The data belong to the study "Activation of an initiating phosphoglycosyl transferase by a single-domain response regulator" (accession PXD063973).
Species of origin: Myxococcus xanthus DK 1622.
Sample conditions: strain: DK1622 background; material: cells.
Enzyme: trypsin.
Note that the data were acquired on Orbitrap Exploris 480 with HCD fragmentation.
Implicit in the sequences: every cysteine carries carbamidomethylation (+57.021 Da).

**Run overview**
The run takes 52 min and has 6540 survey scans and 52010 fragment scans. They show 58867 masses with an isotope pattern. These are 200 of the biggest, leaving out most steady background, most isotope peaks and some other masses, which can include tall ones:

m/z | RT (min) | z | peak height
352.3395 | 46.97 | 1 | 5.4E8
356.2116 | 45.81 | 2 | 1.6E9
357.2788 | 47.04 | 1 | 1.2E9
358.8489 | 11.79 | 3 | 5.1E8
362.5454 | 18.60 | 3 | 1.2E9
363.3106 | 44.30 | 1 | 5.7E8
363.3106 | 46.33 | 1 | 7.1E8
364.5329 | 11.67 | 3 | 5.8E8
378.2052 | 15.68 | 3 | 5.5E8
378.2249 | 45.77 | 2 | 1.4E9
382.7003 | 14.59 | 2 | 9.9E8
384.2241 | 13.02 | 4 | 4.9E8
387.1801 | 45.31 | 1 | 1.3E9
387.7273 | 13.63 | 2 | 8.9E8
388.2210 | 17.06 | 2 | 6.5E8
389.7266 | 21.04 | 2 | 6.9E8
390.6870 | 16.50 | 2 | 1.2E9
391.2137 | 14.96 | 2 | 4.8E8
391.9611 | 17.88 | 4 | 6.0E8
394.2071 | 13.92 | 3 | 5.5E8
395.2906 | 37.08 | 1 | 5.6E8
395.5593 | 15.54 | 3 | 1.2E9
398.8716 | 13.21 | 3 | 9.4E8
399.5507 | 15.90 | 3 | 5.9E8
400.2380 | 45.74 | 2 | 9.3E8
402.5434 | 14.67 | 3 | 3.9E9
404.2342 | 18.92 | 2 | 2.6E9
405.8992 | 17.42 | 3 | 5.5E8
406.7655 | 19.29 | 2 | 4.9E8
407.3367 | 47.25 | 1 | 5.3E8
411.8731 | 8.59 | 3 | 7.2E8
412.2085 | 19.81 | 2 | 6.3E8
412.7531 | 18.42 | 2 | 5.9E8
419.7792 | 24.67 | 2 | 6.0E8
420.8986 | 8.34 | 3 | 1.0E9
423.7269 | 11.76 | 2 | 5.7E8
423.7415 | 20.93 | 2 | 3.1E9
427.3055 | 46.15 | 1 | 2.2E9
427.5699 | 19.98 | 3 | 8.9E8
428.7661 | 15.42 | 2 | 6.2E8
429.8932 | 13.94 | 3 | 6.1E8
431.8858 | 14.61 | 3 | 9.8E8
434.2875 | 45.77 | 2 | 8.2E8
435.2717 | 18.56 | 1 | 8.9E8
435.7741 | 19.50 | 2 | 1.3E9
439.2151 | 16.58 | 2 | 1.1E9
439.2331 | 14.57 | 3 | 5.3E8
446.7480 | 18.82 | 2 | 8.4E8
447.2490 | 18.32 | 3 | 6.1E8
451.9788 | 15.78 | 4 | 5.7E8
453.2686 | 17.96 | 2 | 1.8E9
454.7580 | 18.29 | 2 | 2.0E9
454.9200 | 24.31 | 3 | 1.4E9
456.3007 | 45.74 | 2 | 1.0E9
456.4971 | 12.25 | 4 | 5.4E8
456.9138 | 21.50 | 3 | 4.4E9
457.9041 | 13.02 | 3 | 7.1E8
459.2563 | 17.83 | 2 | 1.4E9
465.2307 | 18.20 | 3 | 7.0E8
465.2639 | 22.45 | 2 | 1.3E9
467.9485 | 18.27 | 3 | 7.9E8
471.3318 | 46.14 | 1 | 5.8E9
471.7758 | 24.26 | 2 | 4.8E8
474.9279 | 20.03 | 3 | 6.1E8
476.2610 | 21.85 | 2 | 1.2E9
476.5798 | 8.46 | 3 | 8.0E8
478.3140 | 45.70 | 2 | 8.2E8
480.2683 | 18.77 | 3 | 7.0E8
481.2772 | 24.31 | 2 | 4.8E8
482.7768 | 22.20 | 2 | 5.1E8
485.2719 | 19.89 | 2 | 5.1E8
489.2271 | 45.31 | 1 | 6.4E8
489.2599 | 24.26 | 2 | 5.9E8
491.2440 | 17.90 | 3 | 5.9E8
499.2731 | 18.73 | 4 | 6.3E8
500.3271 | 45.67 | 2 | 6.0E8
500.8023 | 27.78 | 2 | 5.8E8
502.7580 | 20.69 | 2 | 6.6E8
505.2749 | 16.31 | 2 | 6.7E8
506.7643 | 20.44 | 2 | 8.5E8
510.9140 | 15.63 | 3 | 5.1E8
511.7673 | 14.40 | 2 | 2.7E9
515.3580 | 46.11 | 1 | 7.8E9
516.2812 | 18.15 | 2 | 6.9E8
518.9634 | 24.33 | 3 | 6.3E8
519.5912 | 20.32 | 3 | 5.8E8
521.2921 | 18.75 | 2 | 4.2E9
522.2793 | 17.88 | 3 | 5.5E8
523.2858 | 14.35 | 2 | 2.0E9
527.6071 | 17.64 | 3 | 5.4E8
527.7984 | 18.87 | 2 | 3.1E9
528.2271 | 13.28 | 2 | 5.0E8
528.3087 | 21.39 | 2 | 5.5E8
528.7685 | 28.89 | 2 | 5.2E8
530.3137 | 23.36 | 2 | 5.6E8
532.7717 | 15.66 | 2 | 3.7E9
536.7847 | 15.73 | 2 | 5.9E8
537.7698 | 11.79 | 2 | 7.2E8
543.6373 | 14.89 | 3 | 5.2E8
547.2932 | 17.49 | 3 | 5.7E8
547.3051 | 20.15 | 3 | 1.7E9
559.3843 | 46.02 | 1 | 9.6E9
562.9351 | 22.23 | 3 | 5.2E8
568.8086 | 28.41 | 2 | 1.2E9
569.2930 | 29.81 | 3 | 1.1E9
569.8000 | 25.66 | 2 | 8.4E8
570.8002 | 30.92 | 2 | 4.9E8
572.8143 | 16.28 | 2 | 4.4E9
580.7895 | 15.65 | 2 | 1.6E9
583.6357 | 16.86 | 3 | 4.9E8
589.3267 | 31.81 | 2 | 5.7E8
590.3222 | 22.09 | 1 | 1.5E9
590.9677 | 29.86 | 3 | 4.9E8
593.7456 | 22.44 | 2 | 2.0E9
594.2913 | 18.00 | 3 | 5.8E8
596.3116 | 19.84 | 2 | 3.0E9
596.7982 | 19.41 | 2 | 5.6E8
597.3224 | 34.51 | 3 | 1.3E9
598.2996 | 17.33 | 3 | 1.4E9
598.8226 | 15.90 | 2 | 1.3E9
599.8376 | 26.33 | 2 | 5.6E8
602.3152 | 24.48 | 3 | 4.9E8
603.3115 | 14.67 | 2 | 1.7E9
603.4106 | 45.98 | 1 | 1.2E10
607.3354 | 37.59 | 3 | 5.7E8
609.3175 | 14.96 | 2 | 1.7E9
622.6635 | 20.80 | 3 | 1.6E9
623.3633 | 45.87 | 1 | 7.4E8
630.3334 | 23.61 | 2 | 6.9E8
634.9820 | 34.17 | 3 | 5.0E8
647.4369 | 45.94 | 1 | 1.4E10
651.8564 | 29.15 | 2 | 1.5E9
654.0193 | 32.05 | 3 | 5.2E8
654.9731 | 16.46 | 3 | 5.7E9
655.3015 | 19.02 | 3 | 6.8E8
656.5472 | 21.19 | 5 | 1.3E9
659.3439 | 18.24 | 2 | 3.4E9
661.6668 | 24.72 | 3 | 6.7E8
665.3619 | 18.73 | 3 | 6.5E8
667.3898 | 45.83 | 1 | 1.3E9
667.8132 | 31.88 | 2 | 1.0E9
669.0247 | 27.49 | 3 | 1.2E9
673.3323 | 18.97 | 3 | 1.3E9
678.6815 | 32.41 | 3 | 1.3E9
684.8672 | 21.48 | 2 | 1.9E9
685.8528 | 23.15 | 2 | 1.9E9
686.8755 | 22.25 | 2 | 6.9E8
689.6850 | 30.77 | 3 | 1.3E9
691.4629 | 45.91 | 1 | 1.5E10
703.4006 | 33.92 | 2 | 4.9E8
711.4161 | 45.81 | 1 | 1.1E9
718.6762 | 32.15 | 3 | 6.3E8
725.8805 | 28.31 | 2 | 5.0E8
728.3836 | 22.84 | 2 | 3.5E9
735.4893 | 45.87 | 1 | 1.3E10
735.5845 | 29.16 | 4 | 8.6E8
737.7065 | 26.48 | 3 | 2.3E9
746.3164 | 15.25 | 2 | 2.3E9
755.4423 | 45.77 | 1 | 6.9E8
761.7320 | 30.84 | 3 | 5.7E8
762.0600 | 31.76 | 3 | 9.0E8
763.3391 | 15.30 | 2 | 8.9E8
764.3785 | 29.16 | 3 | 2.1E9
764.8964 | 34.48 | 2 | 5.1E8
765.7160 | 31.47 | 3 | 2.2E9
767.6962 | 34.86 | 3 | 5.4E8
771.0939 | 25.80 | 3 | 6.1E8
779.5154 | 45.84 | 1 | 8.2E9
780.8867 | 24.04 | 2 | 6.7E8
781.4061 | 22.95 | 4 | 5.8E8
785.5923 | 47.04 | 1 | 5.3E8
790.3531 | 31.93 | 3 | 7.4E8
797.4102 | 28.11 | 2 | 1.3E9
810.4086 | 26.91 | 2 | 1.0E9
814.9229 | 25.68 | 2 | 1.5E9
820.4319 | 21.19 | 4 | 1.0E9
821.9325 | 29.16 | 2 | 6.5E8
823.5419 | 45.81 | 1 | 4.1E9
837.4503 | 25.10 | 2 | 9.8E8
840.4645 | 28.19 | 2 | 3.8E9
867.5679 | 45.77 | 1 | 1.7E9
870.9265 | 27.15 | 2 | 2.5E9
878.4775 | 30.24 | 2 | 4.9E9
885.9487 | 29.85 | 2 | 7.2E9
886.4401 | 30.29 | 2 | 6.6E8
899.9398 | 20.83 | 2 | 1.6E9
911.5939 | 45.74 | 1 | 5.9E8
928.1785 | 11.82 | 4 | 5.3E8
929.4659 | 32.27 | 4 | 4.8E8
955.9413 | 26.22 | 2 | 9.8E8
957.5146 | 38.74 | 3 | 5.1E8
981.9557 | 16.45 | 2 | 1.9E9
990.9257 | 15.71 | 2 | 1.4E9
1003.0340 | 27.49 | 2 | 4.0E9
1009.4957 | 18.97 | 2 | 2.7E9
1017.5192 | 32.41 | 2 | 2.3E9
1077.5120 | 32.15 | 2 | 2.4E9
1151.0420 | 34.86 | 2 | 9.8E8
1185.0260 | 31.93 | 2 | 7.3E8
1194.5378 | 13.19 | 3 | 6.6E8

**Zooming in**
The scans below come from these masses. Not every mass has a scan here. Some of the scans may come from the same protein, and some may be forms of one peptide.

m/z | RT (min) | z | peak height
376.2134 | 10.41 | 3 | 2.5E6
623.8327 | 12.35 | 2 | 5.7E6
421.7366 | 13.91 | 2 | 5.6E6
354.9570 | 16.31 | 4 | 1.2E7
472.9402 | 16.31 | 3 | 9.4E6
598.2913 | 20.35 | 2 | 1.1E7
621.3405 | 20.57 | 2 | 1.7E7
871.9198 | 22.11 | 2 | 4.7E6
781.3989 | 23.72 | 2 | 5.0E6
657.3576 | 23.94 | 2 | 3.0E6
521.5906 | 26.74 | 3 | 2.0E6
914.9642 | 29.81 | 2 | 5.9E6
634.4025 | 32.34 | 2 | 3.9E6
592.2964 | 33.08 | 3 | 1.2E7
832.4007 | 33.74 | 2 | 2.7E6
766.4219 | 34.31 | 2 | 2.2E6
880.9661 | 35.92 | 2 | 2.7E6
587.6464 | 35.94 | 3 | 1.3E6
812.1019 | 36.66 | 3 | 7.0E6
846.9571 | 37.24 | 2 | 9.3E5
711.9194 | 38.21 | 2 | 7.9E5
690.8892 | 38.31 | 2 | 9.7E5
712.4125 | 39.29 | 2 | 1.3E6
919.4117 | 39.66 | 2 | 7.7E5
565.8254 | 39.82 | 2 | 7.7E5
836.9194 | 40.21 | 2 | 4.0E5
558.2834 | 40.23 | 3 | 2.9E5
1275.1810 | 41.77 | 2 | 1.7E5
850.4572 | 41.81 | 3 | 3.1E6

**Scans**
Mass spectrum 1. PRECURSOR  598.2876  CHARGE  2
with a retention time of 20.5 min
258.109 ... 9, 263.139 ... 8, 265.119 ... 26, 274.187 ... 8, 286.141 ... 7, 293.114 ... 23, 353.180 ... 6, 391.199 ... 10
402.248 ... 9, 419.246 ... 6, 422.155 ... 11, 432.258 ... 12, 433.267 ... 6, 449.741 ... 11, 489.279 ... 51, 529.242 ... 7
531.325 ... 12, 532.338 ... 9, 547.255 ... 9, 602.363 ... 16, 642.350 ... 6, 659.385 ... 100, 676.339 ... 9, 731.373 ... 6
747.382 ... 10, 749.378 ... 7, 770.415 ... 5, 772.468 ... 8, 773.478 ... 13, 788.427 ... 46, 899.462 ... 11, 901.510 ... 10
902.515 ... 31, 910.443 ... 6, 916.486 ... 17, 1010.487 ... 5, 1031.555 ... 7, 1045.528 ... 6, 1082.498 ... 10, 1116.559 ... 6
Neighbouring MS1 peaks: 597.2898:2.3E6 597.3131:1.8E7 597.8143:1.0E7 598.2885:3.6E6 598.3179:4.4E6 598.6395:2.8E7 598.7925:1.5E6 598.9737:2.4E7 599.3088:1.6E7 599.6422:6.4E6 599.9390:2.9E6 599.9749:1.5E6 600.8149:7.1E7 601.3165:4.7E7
Matched peaks:
mz,ion
747.382,y6
1082.498,y9
676.339,y5
286.141,b3
910.443,y7
419.246,y3
Likeliest peptide: LGDYAQEPFR - 90%
Probable second peptide in the scan: YVQSSIAEQEGLSQVR (3+), giving b2 263.139, y2 274.187, b3 391.199, y3 402.248, y4 489.279, y5 602.363, y6 659.385, y7 788.427, y8 916.486, y9 1045.528

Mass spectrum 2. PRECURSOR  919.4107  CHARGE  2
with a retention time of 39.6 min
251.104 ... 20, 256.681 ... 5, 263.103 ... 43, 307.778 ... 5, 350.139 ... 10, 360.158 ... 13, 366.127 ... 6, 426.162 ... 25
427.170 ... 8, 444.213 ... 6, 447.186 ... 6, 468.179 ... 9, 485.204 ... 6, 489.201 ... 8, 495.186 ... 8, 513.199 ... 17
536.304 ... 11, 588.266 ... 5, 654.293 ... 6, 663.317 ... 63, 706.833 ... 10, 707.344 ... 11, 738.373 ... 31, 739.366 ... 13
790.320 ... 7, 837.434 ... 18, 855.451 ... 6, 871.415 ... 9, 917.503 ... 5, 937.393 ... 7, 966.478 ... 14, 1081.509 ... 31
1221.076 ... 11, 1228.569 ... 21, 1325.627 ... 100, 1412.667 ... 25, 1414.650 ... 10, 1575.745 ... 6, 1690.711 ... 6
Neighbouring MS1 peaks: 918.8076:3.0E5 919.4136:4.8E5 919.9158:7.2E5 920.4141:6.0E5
Matched peaks:
mz,ion
1325.627,y11
663.317,y11²⁺
263.103,b2
738.373,y6
1081.509,y9
1412.667,y12
426.162,b3
1228.569,y10
251.104,internal YS
837.434,y7
513.199,b4
966.478,y8
360.158,internal PFD
536.304,y4
706.833,y12²⁺
495.186,b4-H2O
489.201,internal PFDE
485.204,a4
1575.745,y13
447.186,internal SPFD
366.127,internal DYS
588.266,internal PFDEV
Likeliest peptide: FDYSPFDEVSDFLEK - 99%

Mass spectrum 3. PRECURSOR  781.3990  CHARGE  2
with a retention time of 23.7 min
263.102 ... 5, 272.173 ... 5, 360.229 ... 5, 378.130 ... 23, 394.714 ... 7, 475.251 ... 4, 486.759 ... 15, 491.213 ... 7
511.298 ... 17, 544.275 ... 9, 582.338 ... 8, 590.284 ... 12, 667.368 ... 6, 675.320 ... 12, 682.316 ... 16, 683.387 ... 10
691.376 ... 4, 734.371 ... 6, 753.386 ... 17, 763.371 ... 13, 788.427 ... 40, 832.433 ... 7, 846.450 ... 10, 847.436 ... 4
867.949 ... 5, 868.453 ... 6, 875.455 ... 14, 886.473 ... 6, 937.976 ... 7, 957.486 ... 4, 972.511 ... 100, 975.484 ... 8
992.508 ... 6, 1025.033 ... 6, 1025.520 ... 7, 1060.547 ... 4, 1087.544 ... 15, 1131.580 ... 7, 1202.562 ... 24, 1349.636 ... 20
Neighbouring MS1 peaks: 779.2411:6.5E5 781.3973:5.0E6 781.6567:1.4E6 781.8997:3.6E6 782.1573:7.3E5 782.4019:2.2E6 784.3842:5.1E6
Matched peaks:
mz,ion
972.511,y10
788.427,y8
1202.562,y12
378.130,internal FDD
1349.636,y13
486.759,y10²⁺
1087.544,y11
875.455,y9
590.284,b5
675.320,y13²⁺
544.275,y11²⁺
491.213,internal LFDD
394.714,y8²⁺
360.229,b3
263.102,internal FD
475.251,b4
691.376,y7
Likeliest peptide: VLFDDPSPSGSSVVR - 99%
Probable second peptide in the scan: GQGPETTIVHHAAPAPVAASVGVEYTAPAAPR (4+), giving y2 272.173, y5 511.298, y6 582.338, y7 683.387, y8 846.450, y9 975.484, y11 1131.580

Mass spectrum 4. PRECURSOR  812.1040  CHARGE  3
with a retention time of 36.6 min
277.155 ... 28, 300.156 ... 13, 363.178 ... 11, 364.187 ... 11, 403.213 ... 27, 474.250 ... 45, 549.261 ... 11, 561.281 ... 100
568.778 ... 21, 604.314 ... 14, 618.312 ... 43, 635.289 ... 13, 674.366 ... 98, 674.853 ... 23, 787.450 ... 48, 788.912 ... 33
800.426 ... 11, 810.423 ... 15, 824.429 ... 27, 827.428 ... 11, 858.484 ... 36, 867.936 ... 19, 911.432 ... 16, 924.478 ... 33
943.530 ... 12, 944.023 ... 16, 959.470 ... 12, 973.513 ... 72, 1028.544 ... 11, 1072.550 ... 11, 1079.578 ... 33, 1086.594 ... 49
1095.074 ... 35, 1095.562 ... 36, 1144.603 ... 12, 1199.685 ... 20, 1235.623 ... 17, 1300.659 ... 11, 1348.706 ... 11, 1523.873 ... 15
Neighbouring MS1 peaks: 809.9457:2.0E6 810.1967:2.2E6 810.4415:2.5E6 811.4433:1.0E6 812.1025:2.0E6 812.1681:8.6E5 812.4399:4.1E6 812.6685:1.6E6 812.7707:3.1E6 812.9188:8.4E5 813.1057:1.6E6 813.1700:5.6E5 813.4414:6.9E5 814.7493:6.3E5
Matched peaks:
mz,ion
561.281,y5
674.366,y6
973.513,y9
1086.594,y10
787.450,y7
474.250,y4
618.312,b11²⁺
858.484,y8
1079.578,y20²⁺
788.912,b14²⁺
277.155,b2
824.429,b15²⁺
403.213,y3
674.853,b12²⁺
568.778,b10²⁺
1199.685,y11
1235.623,b11
911.432,b8
1523.873,y14
300.156,internal LDA
943.530,y17²⁺
1348.706,b12
549.261,b5
363.178,internal QPH
364.187,b3
Likeliest peptide: YLSGQPHQPQVLLDALISAPMR - 99%

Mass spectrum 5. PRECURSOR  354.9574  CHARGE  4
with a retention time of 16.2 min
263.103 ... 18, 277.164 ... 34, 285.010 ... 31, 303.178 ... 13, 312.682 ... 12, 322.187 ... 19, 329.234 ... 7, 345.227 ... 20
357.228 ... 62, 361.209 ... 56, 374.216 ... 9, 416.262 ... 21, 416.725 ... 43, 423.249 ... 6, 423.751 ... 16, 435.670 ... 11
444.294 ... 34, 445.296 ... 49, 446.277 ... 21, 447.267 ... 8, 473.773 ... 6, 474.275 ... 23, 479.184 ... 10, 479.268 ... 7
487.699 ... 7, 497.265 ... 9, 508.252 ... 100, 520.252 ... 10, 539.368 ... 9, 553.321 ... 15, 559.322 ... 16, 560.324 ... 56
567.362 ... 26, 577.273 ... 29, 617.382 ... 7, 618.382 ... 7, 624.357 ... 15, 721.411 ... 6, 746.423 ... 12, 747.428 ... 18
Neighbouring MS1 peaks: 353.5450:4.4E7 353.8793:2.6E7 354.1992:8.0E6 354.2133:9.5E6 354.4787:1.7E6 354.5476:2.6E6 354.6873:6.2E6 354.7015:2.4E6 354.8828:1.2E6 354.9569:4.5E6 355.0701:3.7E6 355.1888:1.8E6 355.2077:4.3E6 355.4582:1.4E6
Matched peaks:
mz,ion
357.228,b3
361.209,y6²⁺
416.725,y7-H2O²⁺
277.164,y4²⁺
567.362,b5
416.262,y3
322.187,internal AHI
624.357,y5
553.321,y4
303.178,y2
312.682,y5²⁺
539.368,a5
329.234,a3
721.411,y6
Likeliest peptide: SRLPLEPAHIQR - 99%

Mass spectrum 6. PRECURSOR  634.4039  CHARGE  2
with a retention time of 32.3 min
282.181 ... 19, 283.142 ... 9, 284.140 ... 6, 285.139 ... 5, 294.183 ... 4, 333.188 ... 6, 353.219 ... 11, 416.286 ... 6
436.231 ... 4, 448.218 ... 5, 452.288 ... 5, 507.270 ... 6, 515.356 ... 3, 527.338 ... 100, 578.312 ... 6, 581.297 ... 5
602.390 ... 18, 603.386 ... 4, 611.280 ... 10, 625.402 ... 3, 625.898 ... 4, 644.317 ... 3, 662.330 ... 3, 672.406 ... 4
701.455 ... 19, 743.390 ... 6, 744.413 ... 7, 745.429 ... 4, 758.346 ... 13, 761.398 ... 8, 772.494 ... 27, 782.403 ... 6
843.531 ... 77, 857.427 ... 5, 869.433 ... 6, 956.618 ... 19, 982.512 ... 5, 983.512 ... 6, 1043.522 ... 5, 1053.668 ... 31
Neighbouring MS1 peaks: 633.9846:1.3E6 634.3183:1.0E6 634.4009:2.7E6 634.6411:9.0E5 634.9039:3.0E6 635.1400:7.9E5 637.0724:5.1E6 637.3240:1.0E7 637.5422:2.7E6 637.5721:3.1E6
Matched peaks:
mz,ion
527.338,y11²⁺
843.531,y9
1053.668,y11
772.494,y8
701.455,y7
282.181,internal PLA
956.618,y10
602.390,y6
353.219,internal PLAA
416.286,y4
452.288,internal PLAAV
294.183,b3-H2O
625.898,precursor-H2O²⁺ iso1
625.402,precursor-H2O²⁺
515.356,y5
Likeliest peptide: LTPLAAVSVGIVK - 99%
Probable second peptide in the scan: FHLYTVPGQVFYDASR (3+), giving y3 333.188, y4 448.218, y5 611.280, b5 662.330, y6 758.346, b6 761.398

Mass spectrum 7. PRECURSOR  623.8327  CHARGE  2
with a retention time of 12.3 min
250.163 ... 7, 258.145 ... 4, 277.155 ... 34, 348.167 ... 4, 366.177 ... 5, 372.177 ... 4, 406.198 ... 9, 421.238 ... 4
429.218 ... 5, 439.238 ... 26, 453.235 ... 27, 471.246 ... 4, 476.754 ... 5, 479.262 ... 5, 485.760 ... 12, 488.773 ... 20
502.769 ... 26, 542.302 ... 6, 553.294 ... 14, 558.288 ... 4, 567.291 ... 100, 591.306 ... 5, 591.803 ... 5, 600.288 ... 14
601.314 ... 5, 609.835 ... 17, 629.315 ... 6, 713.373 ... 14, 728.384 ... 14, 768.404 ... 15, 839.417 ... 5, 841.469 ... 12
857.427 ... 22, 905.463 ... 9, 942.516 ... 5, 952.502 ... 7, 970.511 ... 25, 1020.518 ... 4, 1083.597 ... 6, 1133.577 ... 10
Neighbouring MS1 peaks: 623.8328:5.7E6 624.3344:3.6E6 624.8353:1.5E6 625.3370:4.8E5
Matched peaks:
mz,ion
277.155,b2
970.511,y9
841.469,y8
485.760,y9²⁺
406.198,b3
952.502,y9-H2O
1083.597,y10
542.302,y10²⁺
601.314,b5-H2O
476.754,y9-H2O²⁺
479.262,b9²⁺
421.238,y8²⁺
Likeliest peptide: YLERGLAPGDR - 30%

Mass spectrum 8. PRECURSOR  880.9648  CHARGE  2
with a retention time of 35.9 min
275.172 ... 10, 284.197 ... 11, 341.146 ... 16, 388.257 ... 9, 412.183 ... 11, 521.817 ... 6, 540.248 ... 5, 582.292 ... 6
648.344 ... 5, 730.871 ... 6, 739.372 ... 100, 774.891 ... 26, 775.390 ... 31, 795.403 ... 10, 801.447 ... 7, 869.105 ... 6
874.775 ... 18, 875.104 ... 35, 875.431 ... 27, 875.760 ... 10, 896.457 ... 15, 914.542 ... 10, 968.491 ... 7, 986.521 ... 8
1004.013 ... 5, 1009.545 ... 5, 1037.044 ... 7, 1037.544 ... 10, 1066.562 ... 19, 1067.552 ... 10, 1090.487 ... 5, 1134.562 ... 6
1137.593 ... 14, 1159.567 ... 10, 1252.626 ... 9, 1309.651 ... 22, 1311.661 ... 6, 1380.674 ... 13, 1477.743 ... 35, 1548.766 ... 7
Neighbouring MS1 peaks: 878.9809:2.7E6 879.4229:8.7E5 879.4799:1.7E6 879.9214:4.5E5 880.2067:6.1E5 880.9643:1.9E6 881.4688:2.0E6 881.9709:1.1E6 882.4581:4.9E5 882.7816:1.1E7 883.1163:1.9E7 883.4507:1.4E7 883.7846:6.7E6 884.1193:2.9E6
Matched peaks:
mz,ion
739.372,y15²⁺
1477.743,y15
775.390,y16²⁺ iso1
774.891,y16²⁺
1309.651,y13
1066.562,y10
341.146,internal PAGD
896.457,y8
1137.593,y11
1380.674,y14
284.197,b3
412.183,internal PAGDA
795.403,y7
275.172,y3
388.257,y4
1252.626,y12
1548.766,y16
730.871,y15-NH3²⁺
1009.545,y9
648.344,y6
Likeliest peptide: VLAPAGDAGLTFMELAGK - 99%

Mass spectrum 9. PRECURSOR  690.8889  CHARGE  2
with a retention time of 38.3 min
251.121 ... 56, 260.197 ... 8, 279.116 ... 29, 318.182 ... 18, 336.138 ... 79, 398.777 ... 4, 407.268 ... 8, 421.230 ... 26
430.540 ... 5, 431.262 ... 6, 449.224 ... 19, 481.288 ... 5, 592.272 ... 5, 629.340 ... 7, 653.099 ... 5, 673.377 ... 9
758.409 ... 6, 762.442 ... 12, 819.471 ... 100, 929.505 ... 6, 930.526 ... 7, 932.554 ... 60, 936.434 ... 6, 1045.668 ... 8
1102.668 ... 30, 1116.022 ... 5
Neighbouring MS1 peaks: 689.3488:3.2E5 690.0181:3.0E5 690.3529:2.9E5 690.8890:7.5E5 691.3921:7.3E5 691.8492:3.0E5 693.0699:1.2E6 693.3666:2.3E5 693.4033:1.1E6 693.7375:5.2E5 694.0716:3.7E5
Matched peaks:
mz,ion
819.471,y8
336.138,b3
932.554,y9
251.121,a2
1102.668,y11
279.116,b2
421.230,a4
449.224,b4
318.182,internal FGL
762.442,y7
260.197,y2
407.268,y3
Likeliest peptide: MFGLIGGGQLFLK - 99%

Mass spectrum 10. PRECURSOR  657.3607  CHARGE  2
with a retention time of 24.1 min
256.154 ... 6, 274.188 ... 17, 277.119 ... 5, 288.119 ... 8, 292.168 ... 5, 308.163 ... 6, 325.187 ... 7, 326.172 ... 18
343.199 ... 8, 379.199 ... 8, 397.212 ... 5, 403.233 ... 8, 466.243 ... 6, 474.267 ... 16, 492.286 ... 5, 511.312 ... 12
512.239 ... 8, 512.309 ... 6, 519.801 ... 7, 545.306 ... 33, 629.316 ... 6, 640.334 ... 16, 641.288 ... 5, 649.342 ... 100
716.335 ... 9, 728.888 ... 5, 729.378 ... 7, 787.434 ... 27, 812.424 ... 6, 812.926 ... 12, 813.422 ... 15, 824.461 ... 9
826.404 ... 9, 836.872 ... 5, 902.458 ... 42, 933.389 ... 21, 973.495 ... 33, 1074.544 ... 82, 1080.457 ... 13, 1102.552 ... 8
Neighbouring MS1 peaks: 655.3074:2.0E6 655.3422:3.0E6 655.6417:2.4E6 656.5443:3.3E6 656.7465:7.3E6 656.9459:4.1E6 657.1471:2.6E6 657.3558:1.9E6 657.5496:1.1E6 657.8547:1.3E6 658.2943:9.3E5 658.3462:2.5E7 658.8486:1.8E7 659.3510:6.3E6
Matched peaks:
mz,ion
274.188,y2
403.233,y3
812.424,b7
Likeliest peptide: TARKEPEVEVR - 45%
Probable second peptide in the scan: QLTADELAAEVR (2+), giving b3 343.199, y4 474.267, y5 545.306, y7 787.434, y8 902.458, y9 973.495, y10 1074.544

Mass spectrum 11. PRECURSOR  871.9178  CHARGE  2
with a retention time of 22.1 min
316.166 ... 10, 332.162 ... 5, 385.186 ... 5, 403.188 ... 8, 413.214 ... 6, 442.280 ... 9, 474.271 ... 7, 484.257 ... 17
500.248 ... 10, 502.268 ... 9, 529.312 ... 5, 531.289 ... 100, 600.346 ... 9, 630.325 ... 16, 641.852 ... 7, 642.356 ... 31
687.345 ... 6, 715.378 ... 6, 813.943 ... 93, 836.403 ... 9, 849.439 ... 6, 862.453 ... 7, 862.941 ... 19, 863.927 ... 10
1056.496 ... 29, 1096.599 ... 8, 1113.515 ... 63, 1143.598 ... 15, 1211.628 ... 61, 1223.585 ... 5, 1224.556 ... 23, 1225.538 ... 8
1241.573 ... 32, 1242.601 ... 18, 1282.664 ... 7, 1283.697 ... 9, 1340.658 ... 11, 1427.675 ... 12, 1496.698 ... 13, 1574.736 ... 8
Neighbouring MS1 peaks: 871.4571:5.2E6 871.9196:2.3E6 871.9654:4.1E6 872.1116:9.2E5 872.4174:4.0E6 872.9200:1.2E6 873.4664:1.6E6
Matched peaks:
mz,ion
1113.515,y11
1241.573,y12
1056.496,y10
1224.556,y12-NH3
484.257,b5-H2O
630.325,b6
1427.675,y14
1340.658,y13
316.166,b3
442.280,y4
836.403,y16²⁺
502.268,b5
600.346,y6
1574.736,y15
474.271,a5
687.345,b7
715.378,y7
385.186,b4-H2O
529.312,y5
332.162,internal PFS
Likeliest peptide: APFSVQGPEDDASPVAR - 99%
Probable second peptide in the scan: DLRDVPTVTVDAPSTR (2+), giving b4 500.248, y5 531.289, b10 1096.599, y11 1143.598, b11 1211.628, b12 1282.664

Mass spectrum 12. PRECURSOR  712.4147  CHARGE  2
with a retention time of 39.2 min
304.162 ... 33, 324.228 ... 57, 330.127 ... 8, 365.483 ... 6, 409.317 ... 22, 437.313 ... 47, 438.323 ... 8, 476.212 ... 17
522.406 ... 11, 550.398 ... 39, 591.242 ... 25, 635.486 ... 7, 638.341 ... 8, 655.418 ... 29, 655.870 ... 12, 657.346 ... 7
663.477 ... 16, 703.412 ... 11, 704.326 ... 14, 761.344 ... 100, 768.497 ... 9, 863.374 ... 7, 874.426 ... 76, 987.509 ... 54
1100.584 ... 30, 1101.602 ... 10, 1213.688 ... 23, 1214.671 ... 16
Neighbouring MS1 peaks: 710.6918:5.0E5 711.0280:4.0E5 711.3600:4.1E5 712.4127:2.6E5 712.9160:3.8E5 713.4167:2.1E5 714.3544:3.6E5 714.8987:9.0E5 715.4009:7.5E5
Matched peaks:
mz,ion
761.344,y7
874.426,y8
324.228,b3
987.509,y9
437.313,b4
550.398,b5
304.162,y2
1100.584,y10
591.242,y5
1213.688,y11
409.317,a4
476.212,y4
663.477,b6
704.326,y6
655.870,y12²⁺
703.412,precursor-H2O²⁺
522.406,a5
635.486,a6
Likeliest peptide: LPLLLLGLN[+0.9840]GDER - 99%

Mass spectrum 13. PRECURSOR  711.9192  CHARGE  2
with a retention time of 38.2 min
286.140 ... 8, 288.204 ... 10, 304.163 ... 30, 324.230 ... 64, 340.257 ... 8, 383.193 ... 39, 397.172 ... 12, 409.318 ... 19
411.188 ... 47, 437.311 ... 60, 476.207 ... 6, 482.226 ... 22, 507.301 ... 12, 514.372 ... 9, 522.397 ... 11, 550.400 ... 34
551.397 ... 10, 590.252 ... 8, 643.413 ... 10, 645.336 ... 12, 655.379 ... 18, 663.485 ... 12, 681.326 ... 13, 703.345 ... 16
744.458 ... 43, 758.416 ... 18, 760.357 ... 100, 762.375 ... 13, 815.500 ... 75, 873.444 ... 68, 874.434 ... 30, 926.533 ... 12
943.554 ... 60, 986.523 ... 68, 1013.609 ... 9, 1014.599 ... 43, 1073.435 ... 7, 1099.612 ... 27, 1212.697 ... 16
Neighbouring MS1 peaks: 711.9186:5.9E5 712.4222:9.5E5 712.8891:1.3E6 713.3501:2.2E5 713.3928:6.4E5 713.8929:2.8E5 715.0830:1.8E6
Compared with scan 12, the neutral mass is about 0.99 Da lighter. Recurring here: that scan's b3, b4, b5, b6, y2 and y4. Shifted by that mass: that scan's y5 to 590.252, y6 to 703.345, y7 to 760.357, y8 to 873.444, y9 to 986.523.
Matched peaks:
mz,ion
760.357,y7
873.444,y8
986.523,y9
324.230,b3
437.311,b4
550.400,b5
304.163,y2
1099.612,y10
409.318,a4
655.379,y12²⁺
1212.697,y11
703.345,y6
663.485,b6
340.257,internal LLL
590.252,y5
476.207,y4
Likeliest peptide: LPLLLLGLNGDER - 99%

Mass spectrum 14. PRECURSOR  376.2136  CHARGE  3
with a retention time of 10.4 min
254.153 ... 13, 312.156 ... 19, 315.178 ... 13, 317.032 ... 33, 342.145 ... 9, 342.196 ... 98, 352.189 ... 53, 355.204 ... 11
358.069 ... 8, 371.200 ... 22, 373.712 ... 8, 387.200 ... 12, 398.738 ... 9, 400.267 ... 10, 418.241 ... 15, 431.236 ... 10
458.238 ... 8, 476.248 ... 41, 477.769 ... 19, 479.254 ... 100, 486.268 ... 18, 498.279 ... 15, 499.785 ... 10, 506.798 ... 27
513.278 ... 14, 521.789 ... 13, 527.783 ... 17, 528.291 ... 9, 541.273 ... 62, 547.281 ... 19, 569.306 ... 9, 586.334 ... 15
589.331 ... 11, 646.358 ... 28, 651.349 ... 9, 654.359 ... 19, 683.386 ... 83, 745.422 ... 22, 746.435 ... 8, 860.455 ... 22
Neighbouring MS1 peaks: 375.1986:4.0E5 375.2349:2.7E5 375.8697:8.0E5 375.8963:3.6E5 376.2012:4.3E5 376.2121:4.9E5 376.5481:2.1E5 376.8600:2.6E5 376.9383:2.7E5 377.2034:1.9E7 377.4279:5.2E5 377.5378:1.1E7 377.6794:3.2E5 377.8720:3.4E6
Matched peaks:
mz,ion
342.196,y6²⁺
683.386,y6
477.769,y9²⁺
586.334,y5
400.267,y3
398.738,y7²⁺
569.306,y5-NH3
528.291,y10²⁺
Likeliest peptide: ATASLPADKPR - 99%
Probable second peptide in the scan: SARPELTEAR (3+), giving b3 315.178, y4 476.248, b5 541.273, y5 589.331, b6 654.359

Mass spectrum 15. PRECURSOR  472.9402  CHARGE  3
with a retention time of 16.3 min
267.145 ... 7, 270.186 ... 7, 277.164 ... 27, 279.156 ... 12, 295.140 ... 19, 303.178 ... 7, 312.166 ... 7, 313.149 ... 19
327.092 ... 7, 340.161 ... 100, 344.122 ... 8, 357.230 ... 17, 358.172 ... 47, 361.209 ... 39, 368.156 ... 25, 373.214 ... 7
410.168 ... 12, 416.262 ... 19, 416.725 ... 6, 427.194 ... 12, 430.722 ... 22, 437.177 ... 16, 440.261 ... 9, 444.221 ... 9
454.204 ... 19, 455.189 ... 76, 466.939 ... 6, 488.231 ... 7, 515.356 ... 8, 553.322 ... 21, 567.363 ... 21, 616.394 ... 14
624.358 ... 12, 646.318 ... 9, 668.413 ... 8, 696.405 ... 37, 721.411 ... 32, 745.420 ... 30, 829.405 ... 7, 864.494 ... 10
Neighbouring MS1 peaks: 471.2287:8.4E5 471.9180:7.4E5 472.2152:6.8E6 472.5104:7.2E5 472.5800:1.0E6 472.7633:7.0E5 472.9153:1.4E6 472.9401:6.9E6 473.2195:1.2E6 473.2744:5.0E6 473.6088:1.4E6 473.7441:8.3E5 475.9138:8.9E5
The same neutral mass as scan 5, in a different charge state and at about the same time. The peaks in common include that scan's b5, y2, y3, y4, y4²⁺, y5, y6 and y6²⁺.
Matched peaks:
mz,ion
361.209,y6²⁺
696.405,b6
721.411,y6
277.164,y4²⁺
553.322,y4
567.363,b5
416.262,y3
624.358,y5
864.494,b8
668.413,a6
303.178,y2
466.939,precursor-H2O³⁺
416.725,y7-H2O²⁺
Likeliest peptide: SRLPLEPAHIQR - 99%

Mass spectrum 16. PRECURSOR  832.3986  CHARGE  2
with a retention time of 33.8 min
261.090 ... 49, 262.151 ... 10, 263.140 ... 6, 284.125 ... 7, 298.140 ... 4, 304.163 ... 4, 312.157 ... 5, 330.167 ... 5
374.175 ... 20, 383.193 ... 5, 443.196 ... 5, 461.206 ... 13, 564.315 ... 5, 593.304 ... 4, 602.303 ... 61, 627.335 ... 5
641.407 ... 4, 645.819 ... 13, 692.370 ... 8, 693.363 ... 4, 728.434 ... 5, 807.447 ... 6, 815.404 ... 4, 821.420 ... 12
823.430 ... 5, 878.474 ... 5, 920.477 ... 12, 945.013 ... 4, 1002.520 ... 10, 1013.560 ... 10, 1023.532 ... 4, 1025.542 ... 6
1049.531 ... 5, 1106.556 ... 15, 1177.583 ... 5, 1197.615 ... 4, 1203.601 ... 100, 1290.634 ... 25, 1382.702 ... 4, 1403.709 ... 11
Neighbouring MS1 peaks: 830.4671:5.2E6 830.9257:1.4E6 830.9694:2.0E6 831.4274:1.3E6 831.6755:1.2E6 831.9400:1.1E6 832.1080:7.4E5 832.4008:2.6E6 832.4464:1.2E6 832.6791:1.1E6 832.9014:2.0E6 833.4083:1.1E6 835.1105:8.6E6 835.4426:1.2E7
Matched peaks:
mz,ion
1203.601,y10
602.303,y10²⁺
261.090,b2
1290.634,y11
374.175,b3
1106.556,y9
645.819,y11²⁺
461.206,b4
821.420,y6
920.477,y7
1403.709,y12
692.370,y5
284.125,internal PGE
564.315,y4
312.157,internal ELS-H2O
330.167,internal ELS
443.196,b4-H2O
383.193,internal PGEV
1049.531,y8
304.163,y2
693.363,y12-H2O²⁺
593.304,y10-H2O²⁺
Likeliest peptide: MELSPGEVEQFIER - 90%
Probable second peptide in the scan: VELAHGGTLFLDEVGDISPAVQVK (3+), giving y7 728.434, b9 878.474, y10 1013.560, b10 1025.542, b13 1382.702

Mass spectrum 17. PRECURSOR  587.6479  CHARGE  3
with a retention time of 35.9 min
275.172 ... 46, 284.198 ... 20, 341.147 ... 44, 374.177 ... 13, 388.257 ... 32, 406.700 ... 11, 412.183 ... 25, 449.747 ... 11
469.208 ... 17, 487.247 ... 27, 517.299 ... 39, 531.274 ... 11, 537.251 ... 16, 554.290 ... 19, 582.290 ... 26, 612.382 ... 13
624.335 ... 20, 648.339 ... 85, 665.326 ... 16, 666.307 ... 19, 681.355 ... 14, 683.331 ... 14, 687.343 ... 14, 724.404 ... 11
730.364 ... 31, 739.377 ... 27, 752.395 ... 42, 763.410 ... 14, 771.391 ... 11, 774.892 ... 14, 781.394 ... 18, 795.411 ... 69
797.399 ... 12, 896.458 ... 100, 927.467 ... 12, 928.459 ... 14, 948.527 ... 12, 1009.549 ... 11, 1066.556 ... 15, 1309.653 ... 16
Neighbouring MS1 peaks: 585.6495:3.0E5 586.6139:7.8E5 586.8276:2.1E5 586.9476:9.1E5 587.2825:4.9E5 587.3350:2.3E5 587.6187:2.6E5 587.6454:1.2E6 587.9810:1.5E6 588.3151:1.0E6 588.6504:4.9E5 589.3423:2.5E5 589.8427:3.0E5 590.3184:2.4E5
Same neutral mass as scan 8, at another charge and at about the same time. The peaks in common include that scan's y6, y7, y8, y9, y10, y13, y15²⁺ and y16²⁺.
Matched peaks:
mz,ion
896.458,y8
648.339,y6
795.411,y7
275.172,y3
341.147,internal PAGD
752.395,b9
517.299,y5
388.257,y4
730.364,y15-H2O²⁺
739.377,y15²⁺
412.183,internal PAGDA
624.335,b7
284.198,b3
469.208,internal PAGDAG
1309.653,y13
1066.556,y10
774.892,y16²⁺
374.177,internal MEL
948.527,b11-H2O
724.404,a9
1009.549,y9
Likeliest peptide: VLAPAGDAGLTFMELAGK - 99%

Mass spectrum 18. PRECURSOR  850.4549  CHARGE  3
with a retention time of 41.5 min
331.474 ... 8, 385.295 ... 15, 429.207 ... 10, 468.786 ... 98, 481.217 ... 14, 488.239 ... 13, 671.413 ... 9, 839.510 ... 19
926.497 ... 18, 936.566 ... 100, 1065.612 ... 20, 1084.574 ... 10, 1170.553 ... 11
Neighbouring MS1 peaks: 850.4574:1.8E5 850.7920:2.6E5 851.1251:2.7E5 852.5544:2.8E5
Matched peaks:
mz,ion
936.566,y9
468.786,y9²⁺
1065.612,y10
839.510,y8
926.497,b11
1084.574,b13
671.413,y6
Likeliest peptide: GAAPSGTTAVLSALESAEPPALAALQR - 60%

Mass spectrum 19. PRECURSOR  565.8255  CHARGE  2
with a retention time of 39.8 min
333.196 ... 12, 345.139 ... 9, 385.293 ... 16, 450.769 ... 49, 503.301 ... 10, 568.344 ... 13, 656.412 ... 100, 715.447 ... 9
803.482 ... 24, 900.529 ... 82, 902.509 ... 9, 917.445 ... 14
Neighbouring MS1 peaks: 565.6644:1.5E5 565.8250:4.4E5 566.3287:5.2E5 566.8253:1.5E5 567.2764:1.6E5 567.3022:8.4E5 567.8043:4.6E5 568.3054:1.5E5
Matched peaks:
mz,ion
656.412,y5
900.529,y7
450.769,y7²⁺
803.482,y6
568.344,internal PFPLL
333.196,y2
Likeliest peptide: VMPFPLLWK - 99%

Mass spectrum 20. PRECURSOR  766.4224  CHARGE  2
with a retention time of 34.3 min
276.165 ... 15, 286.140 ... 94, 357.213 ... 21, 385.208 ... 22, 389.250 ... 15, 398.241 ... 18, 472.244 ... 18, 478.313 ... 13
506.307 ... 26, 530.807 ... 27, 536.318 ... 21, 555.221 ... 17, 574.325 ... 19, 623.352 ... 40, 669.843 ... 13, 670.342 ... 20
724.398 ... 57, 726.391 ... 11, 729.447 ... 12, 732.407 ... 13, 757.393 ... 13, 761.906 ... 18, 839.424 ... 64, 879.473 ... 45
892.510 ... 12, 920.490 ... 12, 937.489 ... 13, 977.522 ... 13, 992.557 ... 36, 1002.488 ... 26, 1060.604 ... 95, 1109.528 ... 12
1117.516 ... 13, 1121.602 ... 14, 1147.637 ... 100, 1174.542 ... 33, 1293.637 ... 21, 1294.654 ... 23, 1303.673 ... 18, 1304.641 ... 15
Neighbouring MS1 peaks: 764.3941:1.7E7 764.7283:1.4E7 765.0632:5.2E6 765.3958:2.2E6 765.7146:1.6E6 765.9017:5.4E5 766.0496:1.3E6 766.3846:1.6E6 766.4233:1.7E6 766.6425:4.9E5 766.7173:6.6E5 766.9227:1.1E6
Matched peaks:
mz,ion
1147.637,y10
1060.604,y9
286.140,b3
530.807,y9²⁺
385.208,b4
357.213,a4
574.325,y10²⁺
472.244,b5
892.510,y7
729.447,y6
Likeliest peptide: DLGVSPAYLNLIEK - 90%
Probable second peptide in the scan: AILAHPEFIEGDYDTSFLTR (3+), giving y2 276.165, y3 389.250, b5 506.307, y4 536.318, y5 623.352, y6 724.398, b7 732.407, y7 839.424, b8 879.473, b9 992.557, y8 1002.488, y9 1117.516, b10 1121.602, y10 1174.542

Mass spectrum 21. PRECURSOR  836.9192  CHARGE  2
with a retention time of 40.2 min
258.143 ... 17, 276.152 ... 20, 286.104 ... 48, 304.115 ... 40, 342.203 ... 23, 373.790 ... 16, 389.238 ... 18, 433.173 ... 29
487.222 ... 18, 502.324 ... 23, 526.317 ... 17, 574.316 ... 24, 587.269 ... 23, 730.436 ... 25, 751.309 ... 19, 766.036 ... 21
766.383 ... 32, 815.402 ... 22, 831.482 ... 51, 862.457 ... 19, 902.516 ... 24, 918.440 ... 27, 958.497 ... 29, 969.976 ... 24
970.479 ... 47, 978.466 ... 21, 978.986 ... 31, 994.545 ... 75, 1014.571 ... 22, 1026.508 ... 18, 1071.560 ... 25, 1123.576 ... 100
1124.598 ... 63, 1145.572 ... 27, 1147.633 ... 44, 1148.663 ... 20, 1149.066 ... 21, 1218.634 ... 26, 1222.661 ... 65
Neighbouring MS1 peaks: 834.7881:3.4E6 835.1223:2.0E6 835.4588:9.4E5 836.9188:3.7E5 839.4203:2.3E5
Matched peaks:
mz,ion
1123.576,y9
994.545,y8
1222.661,y10
831.482,y7
286.104,b3-H2O
304.115,b3
433.173,b4-H2O
730.436,y6
342.203,internal VEL
502.324,y4
276.152,y2
389.238,y3
258.143,y2-H2O
Likeliest peptide: TDSFVEYTVELLEK - 99%

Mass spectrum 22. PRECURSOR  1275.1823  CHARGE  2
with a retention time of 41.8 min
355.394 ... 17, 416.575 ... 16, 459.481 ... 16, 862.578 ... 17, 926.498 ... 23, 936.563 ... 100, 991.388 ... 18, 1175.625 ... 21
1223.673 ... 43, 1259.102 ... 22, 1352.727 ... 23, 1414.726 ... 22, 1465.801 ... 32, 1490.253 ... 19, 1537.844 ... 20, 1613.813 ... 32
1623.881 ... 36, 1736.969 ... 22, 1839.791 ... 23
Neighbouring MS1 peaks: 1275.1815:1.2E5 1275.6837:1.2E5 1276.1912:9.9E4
Matched peaks:
mz,ion
936.563,y9
1223.673,y12
1623.881,y16
1465.801,y14
1613.813,b18
1352.727,y13
926.498,b11
1736.969,y17
1175.625,y24²⁺
Likeliest peptide: GAAPSGTTAVLSALESAEPPALAALQR - 90%

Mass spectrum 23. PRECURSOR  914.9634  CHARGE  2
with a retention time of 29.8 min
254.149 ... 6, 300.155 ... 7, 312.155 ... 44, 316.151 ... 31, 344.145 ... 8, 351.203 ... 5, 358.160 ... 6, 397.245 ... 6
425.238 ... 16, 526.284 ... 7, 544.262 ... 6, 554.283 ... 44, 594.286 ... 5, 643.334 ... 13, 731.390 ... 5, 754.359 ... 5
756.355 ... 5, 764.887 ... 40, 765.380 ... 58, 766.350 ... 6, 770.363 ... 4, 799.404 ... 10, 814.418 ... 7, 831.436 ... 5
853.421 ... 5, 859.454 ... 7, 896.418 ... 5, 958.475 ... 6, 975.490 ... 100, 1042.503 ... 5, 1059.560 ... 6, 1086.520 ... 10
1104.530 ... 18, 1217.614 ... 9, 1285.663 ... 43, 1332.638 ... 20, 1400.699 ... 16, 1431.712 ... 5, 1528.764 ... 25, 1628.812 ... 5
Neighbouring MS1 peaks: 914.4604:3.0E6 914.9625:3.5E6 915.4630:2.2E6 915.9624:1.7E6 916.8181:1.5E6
Matched peaks:
mz,ion
1285.663,y12
316.151,b3
1400.699,y13
643.334,y12²⁺
344.145,internal DID
859.454,y8
1059.560,y10
544.262,b5
731.390,y7
1628.812,y15
770.363,b7
Likeliest peptide: SLDIDPESLQSLSAEPK - 90%

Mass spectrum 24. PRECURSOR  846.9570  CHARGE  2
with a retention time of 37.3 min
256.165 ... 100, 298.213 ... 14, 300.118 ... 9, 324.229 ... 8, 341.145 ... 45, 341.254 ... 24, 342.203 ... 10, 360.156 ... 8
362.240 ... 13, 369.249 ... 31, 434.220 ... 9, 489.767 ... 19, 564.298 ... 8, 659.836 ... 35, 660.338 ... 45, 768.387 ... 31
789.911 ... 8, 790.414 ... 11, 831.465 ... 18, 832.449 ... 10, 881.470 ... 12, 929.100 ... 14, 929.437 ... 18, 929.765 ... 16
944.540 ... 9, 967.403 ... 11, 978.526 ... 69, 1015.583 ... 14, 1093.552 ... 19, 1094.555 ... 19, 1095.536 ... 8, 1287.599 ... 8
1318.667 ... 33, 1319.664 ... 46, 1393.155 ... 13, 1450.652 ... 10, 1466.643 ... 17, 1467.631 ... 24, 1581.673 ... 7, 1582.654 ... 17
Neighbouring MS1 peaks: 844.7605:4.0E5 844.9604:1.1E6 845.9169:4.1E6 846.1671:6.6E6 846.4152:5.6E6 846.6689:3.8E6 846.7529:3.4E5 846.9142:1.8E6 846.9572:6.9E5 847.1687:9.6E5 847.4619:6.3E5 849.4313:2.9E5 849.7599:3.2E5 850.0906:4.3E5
Matched peaks:
mz,ion
831.465,y9
1015.583,y11
790.414,y16²⁺ iso1
944.540,y10
434.220,y4
789.911,y16²⁺
Likeliest peptide: LPFDGFAIGGLAVGETK selected as M+1 - 85%

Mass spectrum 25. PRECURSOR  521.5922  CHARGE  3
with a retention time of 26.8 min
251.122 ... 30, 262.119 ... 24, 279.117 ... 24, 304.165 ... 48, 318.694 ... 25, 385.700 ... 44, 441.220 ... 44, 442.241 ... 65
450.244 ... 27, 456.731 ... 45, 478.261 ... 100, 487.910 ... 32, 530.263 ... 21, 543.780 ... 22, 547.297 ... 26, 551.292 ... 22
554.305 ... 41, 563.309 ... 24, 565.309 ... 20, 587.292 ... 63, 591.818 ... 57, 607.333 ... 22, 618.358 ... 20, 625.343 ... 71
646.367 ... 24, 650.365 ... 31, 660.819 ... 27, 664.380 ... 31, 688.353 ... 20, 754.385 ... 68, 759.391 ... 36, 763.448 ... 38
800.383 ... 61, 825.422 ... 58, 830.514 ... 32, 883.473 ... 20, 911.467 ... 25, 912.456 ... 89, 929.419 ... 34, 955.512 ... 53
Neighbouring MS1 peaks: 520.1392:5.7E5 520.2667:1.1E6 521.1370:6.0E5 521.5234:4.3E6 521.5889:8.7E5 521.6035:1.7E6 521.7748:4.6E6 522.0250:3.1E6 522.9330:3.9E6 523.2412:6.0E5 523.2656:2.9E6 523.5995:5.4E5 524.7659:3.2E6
Matched peaks:
mz,ion
478.261,y9²⁺
955.512,y9
759.391,y7
487.910,y13³⁺
450.244,y4
543.780,y10²⁺
688.353,y6
Likeliest peptide: TPMFMPVATHAGFR - 90%
Probable second peptide in the scan: IGAVHSVVFGGFSAEALHER (4+), giving y3 441.220, y4 554.305, b6 565.309, y5 625.343, b7 664.380, y6 754.385, b8 763.448, y7 825.422, y8 912.456

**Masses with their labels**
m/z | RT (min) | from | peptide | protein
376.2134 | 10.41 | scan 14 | ATASLPADKPR | tgt
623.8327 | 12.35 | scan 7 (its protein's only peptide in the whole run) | YLERGLAPGDR (only a guess) | Uncharacterized protein (A0A7Y4MR19), if the peptide is right (rests on one peptide)
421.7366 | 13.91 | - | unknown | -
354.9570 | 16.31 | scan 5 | SRLPLEPAHIQR | TIGR02270 family protein (Q1CWH3)
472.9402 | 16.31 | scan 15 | SRLPLEPAHIQR | TIGR02270 family protein (Q1CWH3)
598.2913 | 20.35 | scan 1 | LGDYAQEPFR | Phytanoyl-CoA dioxygenase (Q1D3S4)
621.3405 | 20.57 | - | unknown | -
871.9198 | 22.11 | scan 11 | APFSVQGPEDDASPVAR | Phytanoyl-CoA dioxygenase (Q1D3S4)
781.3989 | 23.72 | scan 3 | VLFDDPSPSGSSVVR | DNA-binding protein (Q1D2K9)
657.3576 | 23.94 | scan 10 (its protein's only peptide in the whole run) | TARKEPEVEVR (only a guess) | PBS lyase HEAT repeat-like domain protein (Q1D1X8), if the peptide is right (rests on one peptide)
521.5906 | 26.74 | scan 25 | TPMFMPVATHAGFR | tgt
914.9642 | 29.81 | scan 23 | SLDIDPESLQSLSAEPK | DNA-binding protein (Q1D2K9)
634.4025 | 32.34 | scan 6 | LTPLAAVSVGIVK | rph
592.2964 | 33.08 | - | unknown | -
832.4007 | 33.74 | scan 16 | MELSPGEVEQFIER | Phytanoyl-CoA dioxygenase (Q1D3S4)
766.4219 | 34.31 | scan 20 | DLGVSPAYLNLIEK | DNA-binding protein (Q1D2K9)
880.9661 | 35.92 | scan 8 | VLAPAGDAGLTFMELAGK | Phytanoyl-CoA dioxygenase (Q1D3S4)
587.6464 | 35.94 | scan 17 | VLAPAGDAGLTFMELAGK | Phytanoyl-CoA dioxygenase (Q1D3S4)
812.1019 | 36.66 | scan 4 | YLSGQPHQPQVLLDALISAPMR | TIGR02270 family protein (Q1CWH3)
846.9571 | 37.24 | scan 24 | LPFDGFAIGGLAVGETK selected as M+1 | tgt
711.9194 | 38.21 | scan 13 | LPLLLLGLNGDER | TIGR02270 family protein (Q1CWH3)
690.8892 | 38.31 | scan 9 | MFGLIGGGQLFLK | TfoX domain protein (Q1DBZ7)
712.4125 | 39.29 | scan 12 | LPLLLLGLN[+0.9840]GDER | TIGR02270 family protein (Q1CWH3)
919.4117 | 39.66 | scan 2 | FDYSPFDEVSDFLEK | DNA-binding protein (Q1D2K9)
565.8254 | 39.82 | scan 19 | VMPFPLLWK | DNA-binding protein (Q1D2K9)
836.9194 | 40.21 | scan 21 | TDSFVEYTVELLEK | TfoX domain protein (Q1DBZ7)
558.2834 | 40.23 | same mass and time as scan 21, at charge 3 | TDSFVEYTVELLEK | TfoX domain protein (Q1DBZ7)
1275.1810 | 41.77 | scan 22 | GAAPSGTTAVLSALESAEPPALAALQR | TIGR02270 family protein (Q1CWH3)
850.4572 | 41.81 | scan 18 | GAAPSGTTAVLSALESAEPPALAALQR (uncertain) | TIGR02270 family protein (Q1CWH3), if the peptide is right

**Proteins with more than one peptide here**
- Scans 1, 8, 11, 16 and 17: 4 peptides of Phytanoyl-CoA dioxygenase (MXAN_4531, Q1D3S4). These scans cover residues 1-14, 56-65, 167-184 and 234-250 of its 261 residues.
- Scans 2, 3, 19, 20 and 23: 5 peptides of DNA-binding protein (MXAN_4958, Q1D2K9). These scans cover residues 31-44, 48-56, 92-108, 156-170 and 212-226 of its 539 residues.
- Scans 4, 5, 12, 13, 15 and 22: 4 peptides of TIGR02270 family protein (MXAN_7137, Q1CWH3). These scans cover residues 91-117, 185-196, 238-250 and 370-391 of its 444 residues. Scan 18 may belong here too.
- Scans 9 and 21: 2 peptides of TfoX domain protein (MXAN_1574, Q1DBZ7). These scans cover residues 4-17 and 38-50 of its 133 residues.
- Scans 14, 24 and 25: 3 peptides of Queuine tRNA-ribosyltransferase (tgt, Q1D3M0). These scans cover residues 29-42, 208-224 and 234-244 of its 389 residues.